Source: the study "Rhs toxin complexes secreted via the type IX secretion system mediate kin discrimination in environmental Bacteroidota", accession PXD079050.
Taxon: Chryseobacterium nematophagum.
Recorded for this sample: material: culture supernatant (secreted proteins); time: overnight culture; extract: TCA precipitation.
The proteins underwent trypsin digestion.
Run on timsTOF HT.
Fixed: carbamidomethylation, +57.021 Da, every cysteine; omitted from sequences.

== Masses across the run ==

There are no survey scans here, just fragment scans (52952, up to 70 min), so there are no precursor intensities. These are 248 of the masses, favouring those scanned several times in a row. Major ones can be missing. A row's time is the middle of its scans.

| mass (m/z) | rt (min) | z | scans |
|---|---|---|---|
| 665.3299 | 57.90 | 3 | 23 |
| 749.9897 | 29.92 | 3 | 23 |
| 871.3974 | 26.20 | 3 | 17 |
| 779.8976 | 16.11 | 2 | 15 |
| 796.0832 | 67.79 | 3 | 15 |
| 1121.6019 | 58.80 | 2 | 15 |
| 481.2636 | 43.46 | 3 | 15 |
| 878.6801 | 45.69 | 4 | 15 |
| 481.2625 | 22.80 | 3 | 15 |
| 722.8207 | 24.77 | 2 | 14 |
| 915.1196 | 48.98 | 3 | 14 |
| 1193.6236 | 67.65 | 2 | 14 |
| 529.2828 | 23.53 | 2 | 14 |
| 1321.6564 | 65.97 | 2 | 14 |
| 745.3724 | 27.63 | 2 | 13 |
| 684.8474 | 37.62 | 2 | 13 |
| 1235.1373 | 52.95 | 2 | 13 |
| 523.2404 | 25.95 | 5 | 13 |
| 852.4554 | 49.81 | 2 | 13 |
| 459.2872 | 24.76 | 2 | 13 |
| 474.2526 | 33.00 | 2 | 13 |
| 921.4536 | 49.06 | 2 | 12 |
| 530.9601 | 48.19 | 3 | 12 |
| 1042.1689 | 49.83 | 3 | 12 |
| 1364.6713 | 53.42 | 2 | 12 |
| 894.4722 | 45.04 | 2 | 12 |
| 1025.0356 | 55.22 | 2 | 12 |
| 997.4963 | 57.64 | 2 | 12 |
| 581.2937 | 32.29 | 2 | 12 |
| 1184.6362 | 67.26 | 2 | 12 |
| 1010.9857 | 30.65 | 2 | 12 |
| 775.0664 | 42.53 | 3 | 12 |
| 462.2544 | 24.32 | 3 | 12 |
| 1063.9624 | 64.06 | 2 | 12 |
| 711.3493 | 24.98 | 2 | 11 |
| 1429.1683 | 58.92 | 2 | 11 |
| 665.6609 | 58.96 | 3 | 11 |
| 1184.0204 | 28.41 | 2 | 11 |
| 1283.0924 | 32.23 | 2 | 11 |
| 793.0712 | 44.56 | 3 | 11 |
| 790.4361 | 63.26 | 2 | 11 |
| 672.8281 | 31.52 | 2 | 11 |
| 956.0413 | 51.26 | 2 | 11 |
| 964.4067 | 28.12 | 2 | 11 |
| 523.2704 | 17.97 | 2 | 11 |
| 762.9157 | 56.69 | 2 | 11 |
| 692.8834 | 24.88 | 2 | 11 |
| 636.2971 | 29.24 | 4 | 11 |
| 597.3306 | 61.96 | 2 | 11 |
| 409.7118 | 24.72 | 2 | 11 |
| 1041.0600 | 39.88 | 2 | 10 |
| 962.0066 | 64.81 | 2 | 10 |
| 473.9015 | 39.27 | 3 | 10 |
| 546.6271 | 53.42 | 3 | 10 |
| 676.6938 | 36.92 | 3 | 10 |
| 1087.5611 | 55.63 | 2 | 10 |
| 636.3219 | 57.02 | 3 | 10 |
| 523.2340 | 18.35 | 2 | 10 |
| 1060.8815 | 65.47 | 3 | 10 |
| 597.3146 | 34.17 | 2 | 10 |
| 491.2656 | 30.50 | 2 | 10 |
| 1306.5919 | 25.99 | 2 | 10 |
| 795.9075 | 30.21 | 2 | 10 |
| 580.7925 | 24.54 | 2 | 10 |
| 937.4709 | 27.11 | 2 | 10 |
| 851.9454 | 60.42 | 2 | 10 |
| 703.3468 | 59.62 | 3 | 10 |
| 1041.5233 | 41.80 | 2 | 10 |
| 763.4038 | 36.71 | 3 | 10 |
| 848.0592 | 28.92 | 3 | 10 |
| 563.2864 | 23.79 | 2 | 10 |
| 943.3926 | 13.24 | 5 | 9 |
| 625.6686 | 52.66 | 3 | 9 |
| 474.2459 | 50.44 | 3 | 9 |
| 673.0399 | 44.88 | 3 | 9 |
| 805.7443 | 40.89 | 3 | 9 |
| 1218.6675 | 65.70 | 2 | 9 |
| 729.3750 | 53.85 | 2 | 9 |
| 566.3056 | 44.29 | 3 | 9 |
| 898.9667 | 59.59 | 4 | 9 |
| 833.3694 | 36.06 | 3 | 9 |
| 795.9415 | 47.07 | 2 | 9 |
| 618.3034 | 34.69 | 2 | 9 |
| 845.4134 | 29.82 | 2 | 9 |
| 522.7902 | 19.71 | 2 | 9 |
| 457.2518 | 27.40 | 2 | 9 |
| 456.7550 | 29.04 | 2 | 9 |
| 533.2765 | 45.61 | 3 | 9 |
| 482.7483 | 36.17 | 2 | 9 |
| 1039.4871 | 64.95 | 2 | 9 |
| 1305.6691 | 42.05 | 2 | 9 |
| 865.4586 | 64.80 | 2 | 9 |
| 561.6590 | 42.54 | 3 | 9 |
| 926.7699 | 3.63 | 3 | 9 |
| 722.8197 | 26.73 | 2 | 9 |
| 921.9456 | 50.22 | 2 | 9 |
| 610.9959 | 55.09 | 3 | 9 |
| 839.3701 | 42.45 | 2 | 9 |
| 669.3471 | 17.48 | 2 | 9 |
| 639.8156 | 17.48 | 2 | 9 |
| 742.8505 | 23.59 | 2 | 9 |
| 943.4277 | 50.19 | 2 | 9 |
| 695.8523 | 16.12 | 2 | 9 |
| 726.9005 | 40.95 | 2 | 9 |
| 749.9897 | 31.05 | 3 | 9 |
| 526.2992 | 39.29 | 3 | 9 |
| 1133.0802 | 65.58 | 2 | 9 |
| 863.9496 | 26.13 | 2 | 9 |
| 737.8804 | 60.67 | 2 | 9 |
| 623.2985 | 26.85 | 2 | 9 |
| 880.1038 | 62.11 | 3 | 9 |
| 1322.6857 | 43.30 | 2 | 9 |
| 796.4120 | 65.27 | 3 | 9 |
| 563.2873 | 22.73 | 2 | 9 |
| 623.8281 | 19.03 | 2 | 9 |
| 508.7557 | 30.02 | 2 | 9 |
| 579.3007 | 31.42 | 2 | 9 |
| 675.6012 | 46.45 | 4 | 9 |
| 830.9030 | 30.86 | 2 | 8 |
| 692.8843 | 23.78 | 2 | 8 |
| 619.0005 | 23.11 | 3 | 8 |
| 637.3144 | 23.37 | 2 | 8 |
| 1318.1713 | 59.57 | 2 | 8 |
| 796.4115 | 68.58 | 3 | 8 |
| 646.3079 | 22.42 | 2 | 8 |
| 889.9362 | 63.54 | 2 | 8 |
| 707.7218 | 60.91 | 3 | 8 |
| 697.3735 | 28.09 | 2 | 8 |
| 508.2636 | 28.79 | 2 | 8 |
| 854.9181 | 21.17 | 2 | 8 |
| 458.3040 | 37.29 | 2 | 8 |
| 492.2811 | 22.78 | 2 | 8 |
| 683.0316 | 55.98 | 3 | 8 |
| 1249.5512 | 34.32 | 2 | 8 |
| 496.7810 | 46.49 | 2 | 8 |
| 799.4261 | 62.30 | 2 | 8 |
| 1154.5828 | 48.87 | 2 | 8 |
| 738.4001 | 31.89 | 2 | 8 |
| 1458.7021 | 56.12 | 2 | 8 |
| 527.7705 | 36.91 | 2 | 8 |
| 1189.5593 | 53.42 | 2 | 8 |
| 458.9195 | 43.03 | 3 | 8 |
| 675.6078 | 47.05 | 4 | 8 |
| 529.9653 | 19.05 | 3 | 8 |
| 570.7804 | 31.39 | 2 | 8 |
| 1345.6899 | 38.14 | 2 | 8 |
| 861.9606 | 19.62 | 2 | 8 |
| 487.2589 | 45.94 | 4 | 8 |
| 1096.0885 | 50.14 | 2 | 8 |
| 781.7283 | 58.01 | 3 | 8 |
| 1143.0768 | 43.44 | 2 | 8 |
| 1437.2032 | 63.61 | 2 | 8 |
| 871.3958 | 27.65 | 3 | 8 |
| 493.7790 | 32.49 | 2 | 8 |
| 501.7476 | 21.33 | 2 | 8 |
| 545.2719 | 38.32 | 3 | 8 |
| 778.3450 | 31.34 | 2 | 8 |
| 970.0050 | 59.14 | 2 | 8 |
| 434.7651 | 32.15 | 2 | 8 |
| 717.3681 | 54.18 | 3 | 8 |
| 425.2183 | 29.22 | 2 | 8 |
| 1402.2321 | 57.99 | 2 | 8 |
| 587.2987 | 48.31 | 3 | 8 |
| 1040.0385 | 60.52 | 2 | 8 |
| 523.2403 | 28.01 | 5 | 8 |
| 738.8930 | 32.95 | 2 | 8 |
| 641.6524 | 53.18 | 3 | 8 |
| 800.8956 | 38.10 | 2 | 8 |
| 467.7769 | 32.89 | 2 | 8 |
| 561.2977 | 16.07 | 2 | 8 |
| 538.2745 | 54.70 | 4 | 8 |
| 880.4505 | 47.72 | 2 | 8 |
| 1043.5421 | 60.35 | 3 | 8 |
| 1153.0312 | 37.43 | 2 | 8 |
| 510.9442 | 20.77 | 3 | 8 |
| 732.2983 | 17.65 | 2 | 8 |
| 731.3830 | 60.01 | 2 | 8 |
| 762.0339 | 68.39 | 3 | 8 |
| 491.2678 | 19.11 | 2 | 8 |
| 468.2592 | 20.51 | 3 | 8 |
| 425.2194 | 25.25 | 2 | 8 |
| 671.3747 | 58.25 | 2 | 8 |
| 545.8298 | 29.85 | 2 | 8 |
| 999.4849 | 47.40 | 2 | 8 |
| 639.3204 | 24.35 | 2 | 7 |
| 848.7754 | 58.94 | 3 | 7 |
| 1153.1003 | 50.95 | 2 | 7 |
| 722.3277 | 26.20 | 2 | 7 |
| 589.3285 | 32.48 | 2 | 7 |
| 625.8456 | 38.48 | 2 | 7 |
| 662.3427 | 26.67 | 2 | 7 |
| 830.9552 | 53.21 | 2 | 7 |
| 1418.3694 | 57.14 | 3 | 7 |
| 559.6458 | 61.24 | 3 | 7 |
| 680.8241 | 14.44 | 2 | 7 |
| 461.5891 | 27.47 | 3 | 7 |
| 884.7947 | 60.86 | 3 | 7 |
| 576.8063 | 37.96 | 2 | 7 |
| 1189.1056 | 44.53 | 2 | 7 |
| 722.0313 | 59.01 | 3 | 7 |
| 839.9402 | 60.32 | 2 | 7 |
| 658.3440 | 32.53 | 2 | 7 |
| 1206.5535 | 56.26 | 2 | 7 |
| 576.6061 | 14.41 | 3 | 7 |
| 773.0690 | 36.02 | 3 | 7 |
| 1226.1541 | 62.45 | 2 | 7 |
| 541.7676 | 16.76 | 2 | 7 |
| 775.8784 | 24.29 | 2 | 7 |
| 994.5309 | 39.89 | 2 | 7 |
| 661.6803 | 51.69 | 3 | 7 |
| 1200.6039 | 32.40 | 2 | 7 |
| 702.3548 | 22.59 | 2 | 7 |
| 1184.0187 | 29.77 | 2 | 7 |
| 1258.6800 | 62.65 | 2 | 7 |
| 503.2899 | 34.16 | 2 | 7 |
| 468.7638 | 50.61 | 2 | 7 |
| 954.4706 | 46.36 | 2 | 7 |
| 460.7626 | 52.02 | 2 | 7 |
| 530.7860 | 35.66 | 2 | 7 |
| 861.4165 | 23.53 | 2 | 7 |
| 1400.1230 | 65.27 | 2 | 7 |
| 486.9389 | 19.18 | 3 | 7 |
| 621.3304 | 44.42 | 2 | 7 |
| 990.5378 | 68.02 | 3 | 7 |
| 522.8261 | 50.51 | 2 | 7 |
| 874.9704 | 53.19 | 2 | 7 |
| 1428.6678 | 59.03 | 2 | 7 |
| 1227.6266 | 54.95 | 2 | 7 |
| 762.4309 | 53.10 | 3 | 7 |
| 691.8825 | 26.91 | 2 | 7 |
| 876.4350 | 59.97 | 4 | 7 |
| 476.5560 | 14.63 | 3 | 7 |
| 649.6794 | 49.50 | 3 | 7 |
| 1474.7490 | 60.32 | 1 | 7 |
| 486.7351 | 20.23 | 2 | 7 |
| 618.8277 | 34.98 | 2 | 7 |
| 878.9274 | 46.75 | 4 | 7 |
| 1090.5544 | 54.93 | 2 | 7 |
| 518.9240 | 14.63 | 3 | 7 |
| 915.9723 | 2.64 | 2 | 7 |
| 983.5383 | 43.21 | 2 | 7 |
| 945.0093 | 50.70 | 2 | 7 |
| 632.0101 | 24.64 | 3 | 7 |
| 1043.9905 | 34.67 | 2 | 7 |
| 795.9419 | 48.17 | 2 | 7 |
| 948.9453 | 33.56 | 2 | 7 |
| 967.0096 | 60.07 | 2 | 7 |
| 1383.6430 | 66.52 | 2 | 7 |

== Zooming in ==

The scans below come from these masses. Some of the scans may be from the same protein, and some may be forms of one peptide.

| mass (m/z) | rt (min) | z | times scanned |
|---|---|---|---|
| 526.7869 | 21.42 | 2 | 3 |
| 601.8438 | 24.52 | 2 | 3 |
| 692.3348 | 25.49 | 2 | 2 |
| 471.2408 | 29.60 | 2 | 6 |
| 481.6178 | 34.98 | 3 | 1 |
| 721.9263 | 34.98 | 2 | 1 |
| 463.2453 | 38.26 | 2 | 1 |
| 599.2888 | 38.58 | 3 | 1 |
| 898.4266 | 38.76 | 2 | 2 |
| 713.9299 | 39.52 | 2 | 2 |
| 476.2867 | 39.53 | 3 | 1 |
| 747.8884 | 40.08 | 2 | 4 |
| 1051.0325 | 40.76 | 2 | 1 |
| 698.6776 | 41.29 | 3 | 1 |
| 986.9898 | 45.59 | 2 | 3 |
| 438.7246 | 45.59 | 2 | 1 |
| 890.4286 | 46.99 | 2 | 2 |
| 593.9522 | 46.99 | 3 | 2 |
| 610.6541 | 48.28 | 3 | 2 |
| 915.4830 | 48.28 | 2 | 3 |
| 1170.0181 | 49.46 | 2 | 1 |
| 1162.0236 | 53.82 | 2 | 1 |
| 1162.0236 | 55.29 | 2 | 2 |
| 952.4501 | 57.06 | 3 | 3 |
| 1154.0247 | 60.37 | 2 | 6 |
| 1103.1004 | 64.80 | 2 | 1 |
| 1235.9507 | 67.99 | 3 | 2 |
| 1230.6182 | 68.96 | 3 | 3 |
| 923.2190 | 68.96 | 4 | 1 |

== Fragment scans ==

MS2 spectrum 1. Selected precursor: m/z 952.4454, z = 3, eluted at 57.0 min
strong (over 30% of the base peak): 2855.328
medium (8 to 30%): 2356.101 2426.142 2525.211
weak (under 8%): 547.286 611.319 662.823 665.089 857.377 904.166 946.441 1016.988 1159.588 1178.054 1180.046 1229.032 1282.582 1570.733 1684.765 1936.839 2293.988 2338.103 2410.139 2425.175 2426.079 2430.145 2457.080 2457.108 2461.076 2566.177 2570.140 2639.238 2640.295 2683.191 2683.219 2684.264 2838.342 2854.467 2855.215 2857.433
Peak labels: 2855.328 is p, 2457.080 is y19, 1229.032 is y19++, 2293.988 is y18, 2566.177 is b21, 1936.839 is y15, 2570.140 is y20, 547.286 is y4, 2683.219 is y21, 946.441 is p-H2O+++, 1570.733 is y12, 1684.765 is y13
Proposed peptide: ATLLYDEIDHNPLFETFCEKEDR - probable

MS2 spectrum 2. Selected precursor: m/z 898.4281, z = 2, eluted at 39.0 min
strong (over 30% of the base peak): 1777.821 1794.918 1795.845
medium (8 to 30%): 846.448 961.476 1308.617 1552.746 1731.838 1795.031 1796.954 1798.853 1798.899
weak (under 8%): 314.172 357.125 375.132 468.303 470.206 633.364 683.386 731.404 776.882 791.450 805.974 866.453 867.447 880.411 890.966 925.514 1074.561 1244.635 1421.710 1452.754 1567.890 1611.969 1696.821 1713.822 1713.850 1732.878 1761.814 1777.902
Peak labels: 1795.845 is p, 846.448 is y7, 1308.617 is y11, 1552.746 is y13, 961.476 is y8, 1074.561 is y9, 375.132 is b3, 683.386 is y6, 1421.710 is y12, 776.882 is y13++, 357.125 is b3-H2O, 1244.635 is y11-CH4SO, 470.206 is b4-H2O
Proposed peptide: ENMLSM[Oxidation]LDYSQHIAK - confident

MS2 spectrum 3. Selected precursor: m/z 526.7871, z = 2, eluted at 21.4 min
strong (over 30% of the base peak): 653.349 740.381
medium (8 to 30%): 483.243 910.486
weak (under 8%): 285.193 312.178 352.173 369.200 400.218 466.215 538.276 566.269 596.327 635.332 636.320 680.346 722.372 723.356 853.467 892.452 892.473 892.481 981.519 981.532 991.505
Peak labels: 740.381 is y7, 653.349 is y6, 910.486 is y9, 483.243 is y4, 723.356 is y7-NH3, 596.327 is y5, 853.467 is y8, 722.372 is y7-H2O, 369.200 is y3, 466.215 is y4-NH3, 981.519 is y10, 636.320 is y6-NH3, 312.178 is y2, 892.473 is y9-H2O, 400.218 is b5, 352.173 is y3-NH3
Proposed peptide: AAGISGLNGHR - confident

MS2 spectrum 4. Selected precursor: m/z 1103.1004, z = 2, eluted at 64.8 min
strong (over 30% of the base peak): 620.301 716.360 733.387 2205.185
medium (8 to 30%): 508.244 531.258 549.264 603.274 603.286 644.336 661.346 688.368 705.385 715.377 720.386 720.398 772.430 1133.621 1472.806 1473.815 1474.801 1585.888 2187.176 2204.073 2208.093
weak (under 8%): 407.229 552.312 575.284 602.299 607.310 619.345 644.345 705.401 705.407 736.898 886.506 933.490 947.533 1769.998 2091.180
Peak labels: 2205.185 is p, 733.387 is b7, 620.301 is b6, 716.360 is b7-NH3, 1473.815 is y13 13C, 715.377 is b7-H2O, 1472.806 is y13, 688.368 is y12++, 549.264 is b5, 603.274 is b6-NH3, 720.398 is y6, 508.244 is y4, 531.258 is b5-H2O, 1585.888 is y14, 1133.621 is y10, 602.299 is b6-H2O, 607.310 is y5, 947.533 is y8, 736.898 is y13++
Proposed peptide: ASLYNALPLESVQVLVDVM[Oxidation]K - probable

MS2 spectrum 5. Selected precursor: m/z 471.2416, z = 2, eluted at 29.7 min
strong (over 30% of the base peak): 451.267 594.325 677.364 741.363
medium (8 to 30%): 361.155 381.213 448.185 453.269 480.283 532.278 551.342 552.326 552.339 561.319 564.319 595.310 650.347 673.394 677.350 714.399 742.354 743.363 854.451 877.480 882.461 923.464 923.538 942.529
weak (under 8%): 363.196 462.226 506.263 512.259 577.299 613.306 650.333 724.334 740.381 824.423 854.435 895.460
Peak labels: 741.363 is y6, 677.364 is y6-CH4SO, 594.325 is y5, 381.213 is y3, 361.155 is internal M[Oxidation]NV, 854.451 is y7, 480.283 is y4, 448.185 is internal M[Oxidation]NVS, 724.334 is y6-NH3, 363.196 is y3-H2O, 577.299 is y5-NH3
Proposed peptide: SLM[Oxidation]NVSFK - confident

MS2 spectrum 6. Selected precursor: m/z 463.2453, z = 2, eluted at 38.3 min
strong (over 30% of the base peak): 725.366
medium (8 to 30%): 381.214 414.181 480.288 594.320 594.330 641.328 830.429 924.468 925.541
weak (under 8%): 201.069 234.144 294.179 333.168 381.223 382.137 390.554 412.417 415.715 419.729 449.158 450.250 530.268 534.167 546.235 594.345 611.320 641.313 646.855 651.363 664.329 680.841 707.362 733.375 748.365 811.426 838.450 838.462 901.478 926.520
Relative to scan 5, the neutral mass is about 15.99 Da lighter. Recurring here: that scan's y3 and y5. Shifted by that mass: that scan's y6 to 725.366, y7 to 838.450.
Peak labels: 725.366 is y6, 594.320 is y5, 381.214 is y3, 838.450 is y7, 294.179 is y2, 707.362 is y6-H2O, 419.729 is y7++
Proposed peptide: SLMNVSFK - confident

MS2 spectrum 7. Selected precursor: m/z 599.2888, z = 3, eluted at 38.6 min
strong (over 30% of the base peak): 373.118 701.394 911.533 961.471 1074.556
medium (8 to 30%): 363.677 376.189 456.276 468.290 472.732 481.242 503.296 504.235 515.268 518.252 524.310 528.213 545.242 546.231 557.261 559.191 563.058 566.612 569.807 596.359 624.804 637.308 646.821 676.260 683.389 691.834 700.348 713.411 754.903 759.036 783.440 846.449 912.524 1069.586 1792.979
Same neutral mass as scan 2, in a different charge state and at about the same time. A modification may sit on another residue here, which would move the fragments between the two sites. Recurring here: that scan's y6, y7, y8 and y9.
Peak labels: 1074.556 is y9, 373.118 is b3-H2O, 961.471 is y8, 683.389 is y6, 846.449 is y7, 468.290 is y4, 646.821 is y11++, 481.242 is y8++, 596.359 is y5, 472.732 is y8-NH3++, 518.252 is y13+++
Proposed peptide: ENM[Oxidation]LSMLDYSQHIAK - confident

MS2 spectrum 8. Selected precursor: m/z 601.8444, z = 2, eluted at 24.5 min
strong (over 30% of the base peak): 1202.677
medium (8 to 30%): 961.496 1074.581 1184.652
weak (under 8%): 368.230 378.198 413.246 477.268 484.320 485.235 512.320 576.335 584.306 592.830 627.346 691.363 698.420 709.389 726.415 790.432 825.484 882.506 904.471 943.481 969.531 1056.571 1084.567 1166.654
Peak labels: 1202.677 is p, 961.496 is y10, 1074.581 is y11, 691.363 is y7, 592.830 is p-H2O++, 477.268 is y5, 790.432 is y8, 576.335 is y6, 378.198 is y4, 627.346 is b6, 726.415 is b7, 825.484 is b8, 1056.571 is b11, 943.481 is y10-H2O, 512.320 is b5, 882.506 is b9, 904.471 is y9, 969.531 is b10, 698.420 is a7, 709.389 is b7-NH3, 413.246 is b4
Proposed peptide: KLGNVDVVGSSK - confident

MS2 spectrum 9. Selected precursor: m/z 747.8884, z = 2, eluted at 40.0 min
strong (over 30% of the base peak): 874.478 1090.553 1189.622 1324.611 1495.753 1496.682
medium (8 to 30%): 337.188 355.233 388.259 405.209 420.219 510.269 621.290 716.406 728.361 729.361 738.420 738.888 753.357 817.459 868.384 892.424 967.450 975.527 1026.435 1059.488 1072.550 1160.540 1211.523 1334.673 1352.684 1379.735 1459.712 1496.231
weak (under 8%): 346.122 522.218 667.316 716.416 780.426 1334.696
Peak labels: 1090.553 is y11, 874.478 is y9, 1189.622 is y12, 975.527 is y10, 817.459 is y8, 1072.550 is y11-H2O, 716.406 is y7, 1334.673 is y13-H2O, 621.290 is b6, 388.259 is y4, 1352.684 is y13, 405.209 is b4
Proposed peptide: AAYVDTGTWAAGAIK - confident

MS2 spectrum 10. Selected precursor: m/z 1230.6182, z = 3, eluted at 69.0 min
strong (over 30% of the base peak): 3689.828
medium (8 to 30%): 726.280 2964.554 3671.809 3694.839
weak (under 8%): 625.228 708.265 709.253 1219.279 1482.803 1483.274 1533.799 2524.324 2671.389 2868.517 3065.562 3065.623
Peak labels: 3689.828 is p, 2964.554 is y28, 726.280 is b6, 708.265 is b6-H2O, 709.253 is b6-NH3, 3065.623 is y29, 625.228 is b5, 2524.324 is y24, 1482.803 is y28++, 2671.389 is y25
Proposed peptide: ESMYNTPPVFPVYASLLTLQHLENNGGIAAAESR - possible

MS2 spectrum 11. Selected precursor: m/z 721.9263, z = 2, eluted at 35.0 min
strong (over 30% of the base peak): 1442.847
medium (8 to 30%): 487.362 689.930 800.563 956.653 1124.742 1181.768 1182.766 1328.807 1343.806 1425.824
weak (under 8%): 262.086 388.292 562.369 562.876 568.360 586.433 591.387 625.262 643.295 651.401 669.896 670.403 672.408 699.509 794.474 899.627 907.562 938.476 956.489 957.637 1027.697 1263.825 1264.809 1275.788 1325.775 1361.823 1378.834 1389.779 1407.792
Peak labels: 1442.847 is p, 800.563 is y7, 1124.742 is y11, 1182.766 is y12 13C, 1181.768 is y12, 956.653 is y9, 1328.807 is y13, 487.362 is y4, 689.930 is p-CH4SO++, 1027.697 is y10, 562.876 is y11++, 699.509 is y6, 591.387 is y12++, 899.627 is y8, 388.292 is y3, 938.476 is b10-H2O, 262.086 is b2, 1264.809 is y13-CH4SO, 643.295 is b7, 586.433 is y5, 956.489 is b10
Proposed peptide: NM[Oxidation]GPAGVTLVVIKK - confident

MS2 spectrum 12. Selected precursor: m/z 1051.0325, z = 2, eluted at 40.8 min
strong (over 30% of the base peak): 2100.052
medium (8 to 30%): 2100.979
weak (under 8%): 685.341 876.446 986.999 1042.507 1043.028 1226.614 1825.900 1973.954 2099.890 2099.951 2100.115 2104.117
Peak labels: 876.446 is y7, 1042.507 is p-NH3++, 1825.900 is b16, 685.341 is b6, 986.999 is y17++
Proposed peptide: KHNFSAGPCILPQEVFEK - possible

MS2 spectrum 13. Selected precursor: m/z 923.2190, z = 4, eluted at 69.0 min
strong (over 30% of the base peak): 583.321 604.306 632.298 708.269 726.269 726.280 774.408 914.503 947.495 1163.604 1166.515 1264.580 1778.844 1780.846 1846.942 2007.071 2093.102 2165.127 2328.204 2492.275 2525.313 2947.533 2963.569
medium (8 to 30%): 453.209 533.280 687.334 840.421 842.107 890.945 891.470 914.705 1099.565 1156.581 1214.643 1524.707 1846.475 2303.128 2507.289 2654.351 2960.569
Peak labels: 604.306 is y6, 2328.204 is y22, 2947.533 is y28-NH3, 2165.127 is y21, 726.280 is b6, 2007.071 is y19, 1166.515 is b10, 947.495 is y18++, 1778.844 is b16-H2O, 774.408 is y8, 708.269 is b6-H2O, 2654.351 is y25-NH3, 2507.289 is y24-NH3, 842.107 is y24+++, 840.421 is y16++, 890.945 is y17++
Proposed peptide: ESMYNTPPVFPVYASLLTLQHLENNGGIAAAESR - probable

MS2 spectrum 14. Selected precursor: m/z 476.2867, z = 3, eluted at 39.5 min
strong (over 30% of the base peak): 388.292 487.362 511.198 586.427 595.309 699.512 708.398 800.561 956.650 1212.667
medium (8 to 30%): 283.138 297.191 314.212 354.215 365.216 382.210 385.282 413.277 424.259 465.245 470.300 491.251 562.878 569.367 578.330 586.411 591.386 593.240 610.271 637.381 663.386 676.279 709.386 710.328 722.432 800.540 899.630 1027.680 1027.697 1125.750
Compared with scan 11, this peptide measures about 16.00 Da lighter. The peaks in common include that scan's y5, y6, y7, y8, y9, y10, y11++ and y12++.
Peak labels: 800.561 is y7, 586.427 is y5, 956.650 is y9, 487.362 is y4, 699.512 is y6, 511.198 is b6-NH3, 388.292 is y3, 1027.680 is y10, 562.878 is y11++, 899.630 is y8, 413.277 is internal VTLV, 591.386 is y12++, 610.271 is b7-NH3, 283.138 is internal GPAG, 710.328 is b8-H2O
Proposed peptide: NMGPAGVTLVVIKK - confident

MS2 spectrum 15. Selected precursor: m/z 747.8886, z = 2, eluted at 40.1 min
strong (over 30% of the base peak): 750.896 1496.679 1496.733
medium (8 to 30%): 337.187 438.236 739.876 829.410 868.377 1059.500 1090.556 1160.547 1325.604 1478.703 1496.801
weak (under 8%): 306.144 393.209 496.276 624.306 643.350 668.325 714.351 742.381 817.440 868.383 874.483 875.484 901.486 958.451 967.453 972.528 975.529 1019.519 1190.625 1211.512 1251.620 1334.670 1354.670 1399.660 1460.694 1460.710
Same precursor as scan 9 and at about the same time. Shared peaks include that scan's y9, y10 and y11.
Peak labels: 1090.556 is y11, 306.144 is b3, 1334.670 is y13-H2O, 668.325 is y13-NH3++, 975.529 is y10, 874.483 is y9
Proposed peptide: AAYVDTGTWAAGAIK - probable

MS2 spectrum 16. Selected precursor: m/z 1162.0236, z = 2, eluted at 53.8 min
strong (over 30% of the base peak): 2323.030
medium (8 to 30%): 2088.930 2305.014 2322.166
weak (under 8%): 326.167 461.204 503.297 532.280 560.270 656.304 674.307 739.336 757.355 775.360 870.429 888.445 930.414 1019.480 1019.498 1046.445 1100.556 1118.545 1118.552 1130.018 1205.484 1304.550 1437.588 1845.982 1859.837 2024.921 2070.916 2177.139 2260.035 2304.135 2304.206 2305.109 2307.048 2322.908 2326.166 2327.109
Peak labels: 2323.030 is p, 2088.930 is y18, 1019.480 is b9, 1205.484 is y10, 888.445 is b8, 775.360 is b7, 870.429 is b8-H2O, 2024.921 is y18-CH4SO, 930.414 is y8, 326.167 is internal PEV, 1118.552 is b10, 2070.916 is y18-H2O, 1100.556 is b10-H2O, 461.204 is b4, 560.270 is b5, 757.355 is b7-H2O, 674.307 is b6, 1130.018 is p-CH4SO++, 656.304 is b6-H2O, 1304.550 is y11
Proposed peptide: SFPEVNTLMVCDM[Oxidation]SSDIFSK - probable

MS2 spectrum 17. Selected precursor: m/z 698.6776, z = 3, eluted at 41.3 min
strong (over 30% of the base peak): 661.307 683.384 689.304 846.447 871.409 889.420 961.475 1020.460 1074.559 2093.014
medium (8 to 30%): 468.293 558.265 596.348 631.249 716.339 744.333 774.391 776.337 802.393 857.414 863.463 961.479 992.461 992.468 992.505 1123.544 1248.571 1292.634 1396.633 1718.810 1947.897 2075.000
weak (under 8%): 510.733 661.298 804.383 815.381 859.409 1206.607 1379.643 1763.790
Relative to scan 7, the neutral mass is about 298.17 Da heavier. The peaks in common include scan 7's y4, y5, y6, y7, y8 and y9.
Peak labels: 889.420 is b8, 961.475 is y8, 689.304 is b6, 1074.559 is y9, 871.409 is b8-H2O, 846.447 is y7, 1020.460 is b9, 683.384 is y6, 661.307 is a6, 802.393 is b7, 1292.634 is y11, 1248.571 is b11, 774.391 is a7, 558.265 is b5, 468.293 is y4, 992.468 is a9, 596.348 is y5, 1947.897 is b17, 1763.790 is b15, 510.733 is b9++
Proposed peptide: TGRENMLSMLDYSQHIAK - confident

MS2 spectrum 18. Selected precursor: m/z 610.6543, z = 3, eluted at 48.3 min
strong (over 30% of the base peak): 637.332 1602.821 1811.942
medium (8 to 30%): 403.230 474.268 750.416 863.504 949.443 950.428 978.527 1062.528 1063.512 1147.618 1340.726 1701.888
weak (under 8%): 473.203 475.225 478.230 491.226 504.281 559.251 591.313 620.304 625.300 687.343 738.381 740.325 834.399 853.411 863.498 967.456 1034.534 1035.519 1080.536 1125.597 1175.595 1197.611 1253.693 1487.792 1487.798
Peak labels: 637.332 is y6, 1602.821 is y14, 750.416 is y7, 474.268 is y5, 950.428 is b8-NH3, 1063.512 is b9-NH3, 403.230 is y4, 949.443 is b8-H2O, 1340.726 is y12, 978.527 is y9, 1062.528 is b9-H2O, 1701.888 is y15, 1125.597 is y10, 687.343 is b6-H2O, 1487.792 is y13, 1253.693 is y11, 475.225 is b8-H2O++, 1080.536 is b9, 559.251 is b5-H2O, 504.281 is internal KFDL, 863.498 is y8, 620.304 is y6-NH3, 478.230 is internal DFSK, 967.456 is b8, 473.203 is b4-NH3
Proposed peptide: QVDFSKFDLIYAGAQK - confident

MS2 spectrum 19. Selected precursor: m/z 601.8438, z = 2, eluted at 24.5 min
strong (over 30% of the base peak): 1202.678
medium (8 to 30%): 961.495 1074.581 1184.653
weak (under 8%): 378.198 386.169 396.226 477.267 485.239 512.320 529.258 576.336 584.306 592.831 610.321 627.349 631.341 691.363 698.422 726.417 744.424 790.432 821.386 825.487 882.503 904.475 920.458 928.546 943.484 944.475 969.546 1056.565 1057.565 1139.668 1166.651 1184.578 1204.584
The same precursor as scan 8 and at about the same time. The peaks in common include that scan's y4, y5, y6, y7, y8, y9, y10 and y11.
Peak labels: 1202.678 is p, 961.495 is y10, 1074.581 is y11, 691.363 is y7, 378.198 is y4, 592.831 is p-H2O++, 477.267 is y5, 726.417 is b7, 790.432 is y8, 576.336 is y6, 627.349 is b6, 825.487 is b8, 904.475 is y9, 1057.565 is y11-NH3, 1056.565 is b11, 943.484 is y10-H2O, 698.422 is a7, 396.226 is b4-NH3, 969.546 is b10, 386.169 is internal GNVD, 512.320 is b5, 882.503 is b9, 610.321 is b6-NH3, 944.475 is y10-NH3
Proposed peptide: KLGNVDVVGSSK - confident

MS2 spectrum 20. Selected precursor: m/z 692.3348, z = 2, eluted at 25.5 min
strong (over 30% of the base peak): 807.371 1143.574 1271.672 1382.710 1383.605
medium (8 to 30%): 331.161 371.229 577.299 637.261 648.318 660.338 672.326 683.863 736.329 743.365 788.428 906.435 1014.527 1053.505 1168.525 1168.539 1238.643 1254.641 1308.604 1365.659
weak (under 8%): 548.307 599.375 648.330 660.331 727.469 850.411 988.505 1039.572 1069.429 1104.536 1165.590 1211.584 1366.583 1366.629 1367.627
Peak labels: 807.371 is y7, 743.365 is y7-CH4SO, 906.435 is y8, 736.329 is y6, 1168.525 is y10, 577.299 is b5, 637.261 is y5, 1053.505 is y9, 331.161 is b3, 672.326 is y6-CH4SO, 1104.536 is y10-CH4SO, 660.331 is p-CH4SO++, 648.330 is b6
Proposed peptide: SKDFVAVM[Oxidation]DEAR - confident

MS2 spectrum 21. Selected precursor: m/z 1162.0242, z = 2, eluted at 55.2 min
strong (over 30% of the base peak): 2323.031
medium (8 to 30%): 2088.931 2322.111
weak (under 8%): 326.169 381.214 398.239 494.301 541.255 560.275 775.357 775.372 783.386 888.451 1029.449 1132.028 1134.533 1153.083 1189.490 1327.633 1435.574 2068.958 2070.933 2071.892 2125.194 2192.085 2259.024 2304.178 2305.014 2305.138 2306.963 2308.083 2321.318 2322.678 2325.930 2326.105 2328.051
The same precursor as scan 16. A modification may sit on another residue here, which would move the fragments between the two sites. Recurring here: that scan's b5, b7, b8 and y18.
Peak labels: 2323.031 is p, 2088.931 is y18, 1189.490 is y10, 783.386 is y7, 326.169 is internal PEV, 560.275 is b5, 2071.892 is b18-H2O, 381.214 is y3, 2070.933 is y18-H2O, 888.451 is b8, 775.357 is b7, 1435.574 is y12, 1134.533 is b10, 494.301 is y4, 1029.449 is y9
Proposed peptide: SFPEVNTLM[Oxidation]VCDMSSDIFSK - probable

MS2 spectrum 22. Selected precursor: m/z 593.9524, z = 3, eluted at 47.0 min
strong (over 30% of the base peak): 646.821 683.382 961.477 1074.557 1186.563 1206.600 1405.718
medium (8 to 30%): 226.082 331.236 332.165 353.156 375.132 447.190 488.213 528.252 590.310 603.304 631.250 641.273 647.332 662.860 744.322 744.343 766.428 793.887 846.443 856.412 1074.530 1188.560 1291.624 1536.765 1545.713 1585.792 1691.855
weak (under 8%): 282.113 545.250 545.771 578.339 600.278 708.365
Against scan 2, this peptide measures about 16.01 Da lighter. The peaks in common include that scan's b3, y6, y7, y8 and y9. Shifted by that mass: that scan's y12 to 1405.718, y13 to 1536.765.
Peak labels: 961.477 is y8, 1074.557 is y9, 1405.718 is y12, 646.821 is y11++, 683.382 is y6, 603.304 is y10++, 846.443 is y7, 1536.765 is y13, 375.132 is b3, 226.082 is b2-H2O, 488.213 is b4, 331.236 is y3, 447.190 is internal SMLD, 332.165 is internal MLS, 1188.560 is y10-NH3, 353.156 is internal SQH
Proposed peptide: ENMLSMLDYSQHIAK - confident

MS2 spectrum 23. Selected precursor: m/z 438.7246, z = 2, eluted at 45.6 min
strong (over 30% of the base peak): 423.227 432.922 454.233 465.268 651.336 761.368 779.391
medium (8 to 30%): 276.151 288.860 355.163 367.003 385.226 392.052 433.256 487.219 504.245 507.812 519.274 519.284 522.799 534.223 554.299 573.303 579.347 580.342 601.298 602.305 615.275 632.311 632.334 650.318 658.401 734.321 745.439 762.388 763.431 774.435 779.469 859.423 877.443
Peak labels: 779.391 is y6, 454.233 is b4, 651.336 is y5, 423.227 is y3, 355.163 is b3, 573.303 is a5, 601.298 is b5, 504.245 is internal QEVF, 276.151 is y2
Proposed peptide: PQEVFEK - probable

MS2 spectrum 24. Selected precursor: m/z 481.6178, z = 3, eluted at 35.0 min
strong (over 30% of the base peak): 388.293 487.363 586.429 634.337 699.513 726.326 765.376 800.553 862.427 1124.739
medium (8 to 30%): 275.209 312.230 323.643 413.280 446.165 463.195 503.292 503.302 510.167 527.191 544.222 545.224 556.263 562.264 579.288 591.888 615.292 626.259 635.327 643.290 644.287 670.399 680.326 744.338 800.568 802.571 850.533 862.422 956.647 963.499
Same neutral mass as scan 11, at another charge and at about the same time. Recurring here: that scan's b7, y3, y4, y5, y6, y7, y9 and y11.
Peak labels: 586.429 is y5, 699.513 is y6, 487.363 is y4, 1124.739 is y11, 388.293 is y3, 726.326 is b8-H2O, 800.553 is y7, 527.191 is b6-NH3, 956.647 is y9, 544.222 is b6, 312.230 is internal LVV, 579.288 is b7-CH4SO, 626.259 is b7-NH3, 615.292 is a7, 413.280 is internal VTLV, 643.290 is b7, 275.209 is y2, 744.338 is b8
Proposed peptide: NM[Oxidation]GPAGVTLVVIKK - confident

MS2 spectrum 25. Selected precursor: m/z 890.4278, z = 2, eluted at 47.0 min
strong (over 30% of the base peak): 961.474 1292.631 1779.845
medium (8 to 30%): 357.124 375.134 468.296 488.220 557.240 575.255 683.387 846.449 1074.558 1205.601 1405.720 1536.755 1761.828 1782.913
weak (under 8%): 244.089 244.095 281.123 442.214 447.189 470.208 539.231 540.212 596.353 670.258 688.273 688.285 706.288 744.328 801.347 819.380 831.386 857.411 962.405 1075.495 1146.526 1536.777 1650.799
Same neutral mass as scan 22, at another charge and at about the same time. Recurring here: scan 22's b3, b4, y6, y7, y8, y9, y12 and y13.
Peak labels: 1779.845 is p, 1292.631 is y11, 961.474 is y8, 1074.558 is y9, 375.134 is b3, 1205.601 is y10, 1405.720 is y12, 846.449 is y7, 683.387 is y6, 468.296 is y4, 1536.755 is y13, 557.240 is b5-H2O, 488.220 is b4, 357.124 is b3-H2O, 575.255 is b5, 470.208 is b4-H2O, 688.285 is b6-H2O, 706.288 is b6, 244.095 is b2, 1650.799 is y14, 596.353 is y5, 819.380 is b7, 447.189 is internal SMLD
Proposed peptide: ENMLSMLDYSQHIAK - confident

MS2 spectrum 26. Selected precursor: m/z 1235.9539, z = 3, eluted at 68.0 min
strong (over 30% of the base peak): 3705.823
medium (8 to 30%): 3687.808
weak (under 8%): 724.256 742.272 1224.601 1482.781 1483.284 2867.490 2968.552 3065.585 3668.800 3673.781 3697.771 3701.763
Peak labels: 3705.823 is p, 742.272 is b6, 724.256 is b6-H2O, 1483.284 is y28++ 13C, 3065.585 is y29, 1482.781 is y28++, 2867.490 is y27
Proposed peptide: ESM[Oxidation]YNTPPVFPVYASLLTLQHLENNGGIAAAESR - possible

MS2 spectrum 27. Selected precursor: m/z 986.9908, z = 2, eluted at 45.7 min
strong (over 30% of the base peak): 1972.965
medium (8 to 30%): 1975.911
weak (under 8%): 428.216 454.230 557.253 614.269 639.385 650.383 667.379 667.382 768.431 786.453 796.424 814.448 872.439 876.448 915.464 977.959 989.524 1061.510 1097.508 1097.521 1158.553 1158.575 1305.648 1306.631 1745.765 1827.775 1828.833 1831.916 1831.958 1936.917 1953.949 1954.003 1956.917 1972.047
Peak labels: 1972.965 is p, 876.448 is y7, 1097.521 is b10, 557.253 is b5, 989.524 is y8, 614.269 is b6
Proposed peptide: HNFSAGPCILPQEVFEK - probable

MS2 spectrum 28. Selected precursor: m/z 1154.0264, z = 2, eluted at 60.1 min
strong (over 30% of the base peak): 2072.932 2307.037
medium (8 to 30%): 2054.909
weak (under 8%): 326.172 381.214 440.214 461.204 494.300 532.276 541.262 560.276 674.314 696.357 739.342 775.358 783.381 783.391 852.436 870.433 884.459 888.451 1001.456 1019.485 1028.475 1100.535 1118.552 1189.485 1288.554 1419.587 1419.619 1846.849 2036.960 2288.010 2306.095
Relative to scan 16, this peptide measures about 15.99 Da lighter. Recurring here: that scan's b4, b5, b6, b7, b8, b9 and b10. Shifted by that mass: scan 16's y10 to 1189.485, y11 to 1288.554, y18 to 2072.932.
Peak labels: 2307.037 is p, 2072.932 is y18, 2054.909 is y18-H2O, 1189.485 is y10, 1288.554 is y11, 888.451 is b8, 1419.587 is y12, 1118.552 is b10, 674.314 is b6, 870.433 is b8-H2O, 775.358 is b7, 560.276 is b5, 783.391 is y7, 1019.485 is b9, 1100.535 is b10-H2O, 541.262 is internal PEVNT, 461.204 is b4, 440.214 is internal PEVN, 326.172 is internal PEV, 381.214 is y3, 532.276 is a5, 1846.849 is y16, 494.300 is y4, 696.357 is y6
Proposed peptide: SFPEVNTLMVCDMSSDIFSK - confident

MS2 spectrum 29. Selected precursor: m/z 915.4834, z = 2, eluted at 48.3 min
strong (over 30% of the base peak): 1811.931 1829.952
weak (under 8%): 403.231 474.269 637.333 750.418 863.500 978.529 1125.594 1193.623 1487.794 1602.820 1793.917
Same neutral mass as scan 18, in a different charge state and at about the same time. Recurring here: scan 18's y5, y6, y7, y8, y9, y10, y13 and y14.
Peak labels: 1829.952 is p, 637.333 is y6, 1602.820 is y14, 474.269 is y5, 1487.794 is y13, 750.418 is y7, 403.231 is y4, 978.529 is y9, 863.500 is y8, 1125.594 is y10, 1193.623 is b10
Proposed peptide: QVDFSKFDLIYAGAQK - probable

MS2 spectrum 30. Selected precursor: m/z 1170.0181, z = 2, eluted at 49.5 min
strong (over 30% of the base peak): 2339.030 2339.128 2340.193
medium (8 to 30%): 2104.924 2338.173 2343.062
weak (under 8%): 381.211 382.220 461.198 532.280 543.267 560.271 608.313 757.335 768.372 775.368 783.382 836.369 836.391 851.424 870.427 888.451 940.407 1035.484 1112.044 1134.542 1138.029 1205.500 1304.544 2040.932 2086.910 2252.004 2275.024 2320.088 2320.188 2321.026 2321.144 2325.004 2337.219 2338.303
Against scan 21, this peptide measures about 15.99 Da heavier. Shared peaks include that scan's b5, b7, b8, b10, y3 and y7. Shifted by that mass: that scan's y10 to 1205.500, y18 to 2104.924.
Peak labels: 2339.030 is p, 2104.924 is y18, 2086.910 is y18-H2O, 2040.932 is y18-CH4SO, 560.271 is b5, 1134.542 is b10, 870.427 is b8-H2O, 1035.484 is b9, 1304.544 is y11, 532.280 is a5, 888.451 is b8, 1205.500 is y10, 461.198 is b4, 381.211 is y3, 775.368 is b7, 2252.004 is y19, 783.382 is y7
Proposed peptide: SFPEVNTLM[Oxidation]VCDM[Oxidation]SSDIFSK - confident

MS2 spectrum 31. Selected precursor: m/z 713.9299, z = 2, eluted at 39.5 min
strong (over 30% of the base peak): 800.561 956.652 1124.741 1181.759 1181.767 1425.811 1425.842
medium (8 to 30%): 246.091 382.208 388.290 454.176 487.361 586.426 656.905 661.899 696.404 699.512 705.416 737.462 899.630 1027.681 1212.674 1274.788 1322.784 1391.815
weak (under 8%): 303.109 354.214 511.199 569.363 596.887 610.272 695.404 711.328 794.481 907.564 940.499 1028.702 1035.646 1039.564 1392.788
The same neutral mass as scan 14, at another charge and at about the same time. The peaks in common include scan 14's y3, y4, y5, y6, y7, y8, y9 and y10.
Peak labels: 1124.741 is y11, 1181.759 is y12, 956.652 is y9, 800.561 is y7, 487.361 is y4, 1027.681 is y10, 899.630 is y8, 656.905 is y13++, 699.512 is y6, 705.416 is p-NH3++, 586.426 is y5, 454.176 is b5-NH3, 388.290 is y3, 246.091 is b2, 303.109 is b3, 511.199 is b6-NH3, 940.499 is b10, 1039.564 is b11, 610.272 is b7-NH3
Proposed peptide: NMGPAGVTLVVIKK - confident

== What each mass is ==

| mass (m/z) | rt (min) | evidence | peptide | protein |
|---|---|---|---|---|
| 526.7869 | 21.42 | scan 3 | AAGISGLNGHR | serC |
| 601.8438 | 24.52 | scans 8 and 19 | KLGNVDVVGSSK | serC |
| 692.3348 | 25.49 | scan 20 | SKDFVAVM[Oxidation]DEAR | serC |
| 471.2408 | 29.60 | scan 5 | SLM[Oxidation]NVSFK | serC |
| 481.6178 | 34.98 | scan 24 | NM[Oxidation]GPAGVTLVVIKK | serC |
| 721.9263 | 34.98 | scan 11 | NM[Oxidation]GPAGVTLVVIKK | serC |
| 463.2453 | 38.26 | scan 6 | SLMNVSFK | serC |
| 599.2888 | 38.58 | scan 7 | ENM[Oxidation]LSMLDYSQHIAK | serC |
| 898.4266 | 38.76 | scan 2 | ENMLSM[Oxidation]LDYSQHIAK | serC |
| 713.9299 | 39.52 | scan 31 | NMGPAGVTLVVIKK | serC |
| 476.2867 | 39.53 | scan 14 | NMGPAGVTLVVIKK | serC |
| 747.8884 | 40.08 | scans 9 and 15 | AAYVDTGTWAAGAIK | serC |
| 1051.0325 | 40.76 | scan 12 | KHNFSAGPCILPQEVFEK (uncertain) | serC, if the peptide is right |
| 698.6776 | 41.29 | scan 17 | TGRENMLSMLDYSQHIAK | serC |
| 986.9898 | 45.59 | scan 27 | HNFSAGPCILPQEVFEK | serC |
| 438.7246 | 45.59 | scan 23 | PQEVFEK | serC |
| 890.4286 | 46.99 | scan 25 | ENMLSMLDYSQHIAK | serC |
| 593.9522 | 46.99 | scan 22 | ENMLSMLDYSQHIAK | serC |
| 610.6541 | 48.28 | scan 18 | QVDFSKFDLIYAGAQK | serC |
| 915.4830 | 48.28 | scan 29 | QVDFSKFDLIYAGAQK | serC |
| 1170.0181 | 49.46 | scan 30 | SFPEVNTLM[Oxidation]VCDM[Oxidation]SSDIFSK | serC |
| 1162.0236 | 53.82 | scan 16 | SFPEVNTLMVCDM[Oxidation]SSDIFSK | serC |
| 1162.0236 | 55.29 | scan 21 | SFPEVNTLM[Oxidation]VCDMSSDIFSK | serC |
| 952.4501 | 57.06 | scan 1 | ATLLYDEIDHNPLFETFCEKEDR | serC |
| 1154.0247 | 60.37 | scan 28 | SFPEVNTLMVCDMSSDIFSK | serC |
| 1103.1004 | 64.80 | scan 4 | ASLYNALPLESVQVLVDVM[Oxidation]K | serC |
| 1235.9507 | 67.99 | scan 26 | ESM[Oxidation]YNTPPVFPVYASLLTLQHLENNGGIAAAESR (uncertain) | serC, if the peptide is right |
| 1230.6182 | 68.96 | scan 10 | ESMYNTPPVFPVYASLLTLQHLENNGGIAAAESR (uncertain) | serC, if the peptide is right |
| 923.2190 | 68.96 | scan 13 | ESMYNTPPVFPVYASLLTLQHLENNGGIAAAESR | serC |

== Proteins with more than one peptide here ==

- Scans 1, 2, 3, 4, 5, 6, 7, 8, 9, 11, 13, 14, 15, 16, 17, 18, 19, 20, 21, 22, 23, 24, 25, 27, 28, 29, 30 and 31: 15 peptides of Phosphoserine aminotransferase (serC, A0A3M7LCU4). These scans cover residues 5-21, 43-54, 94-108, 112-123, 158-207, 213-264, 269-299, 315-325 and 332-351 of its 354 residues. Scans 10, 12 and 26 may belong here too.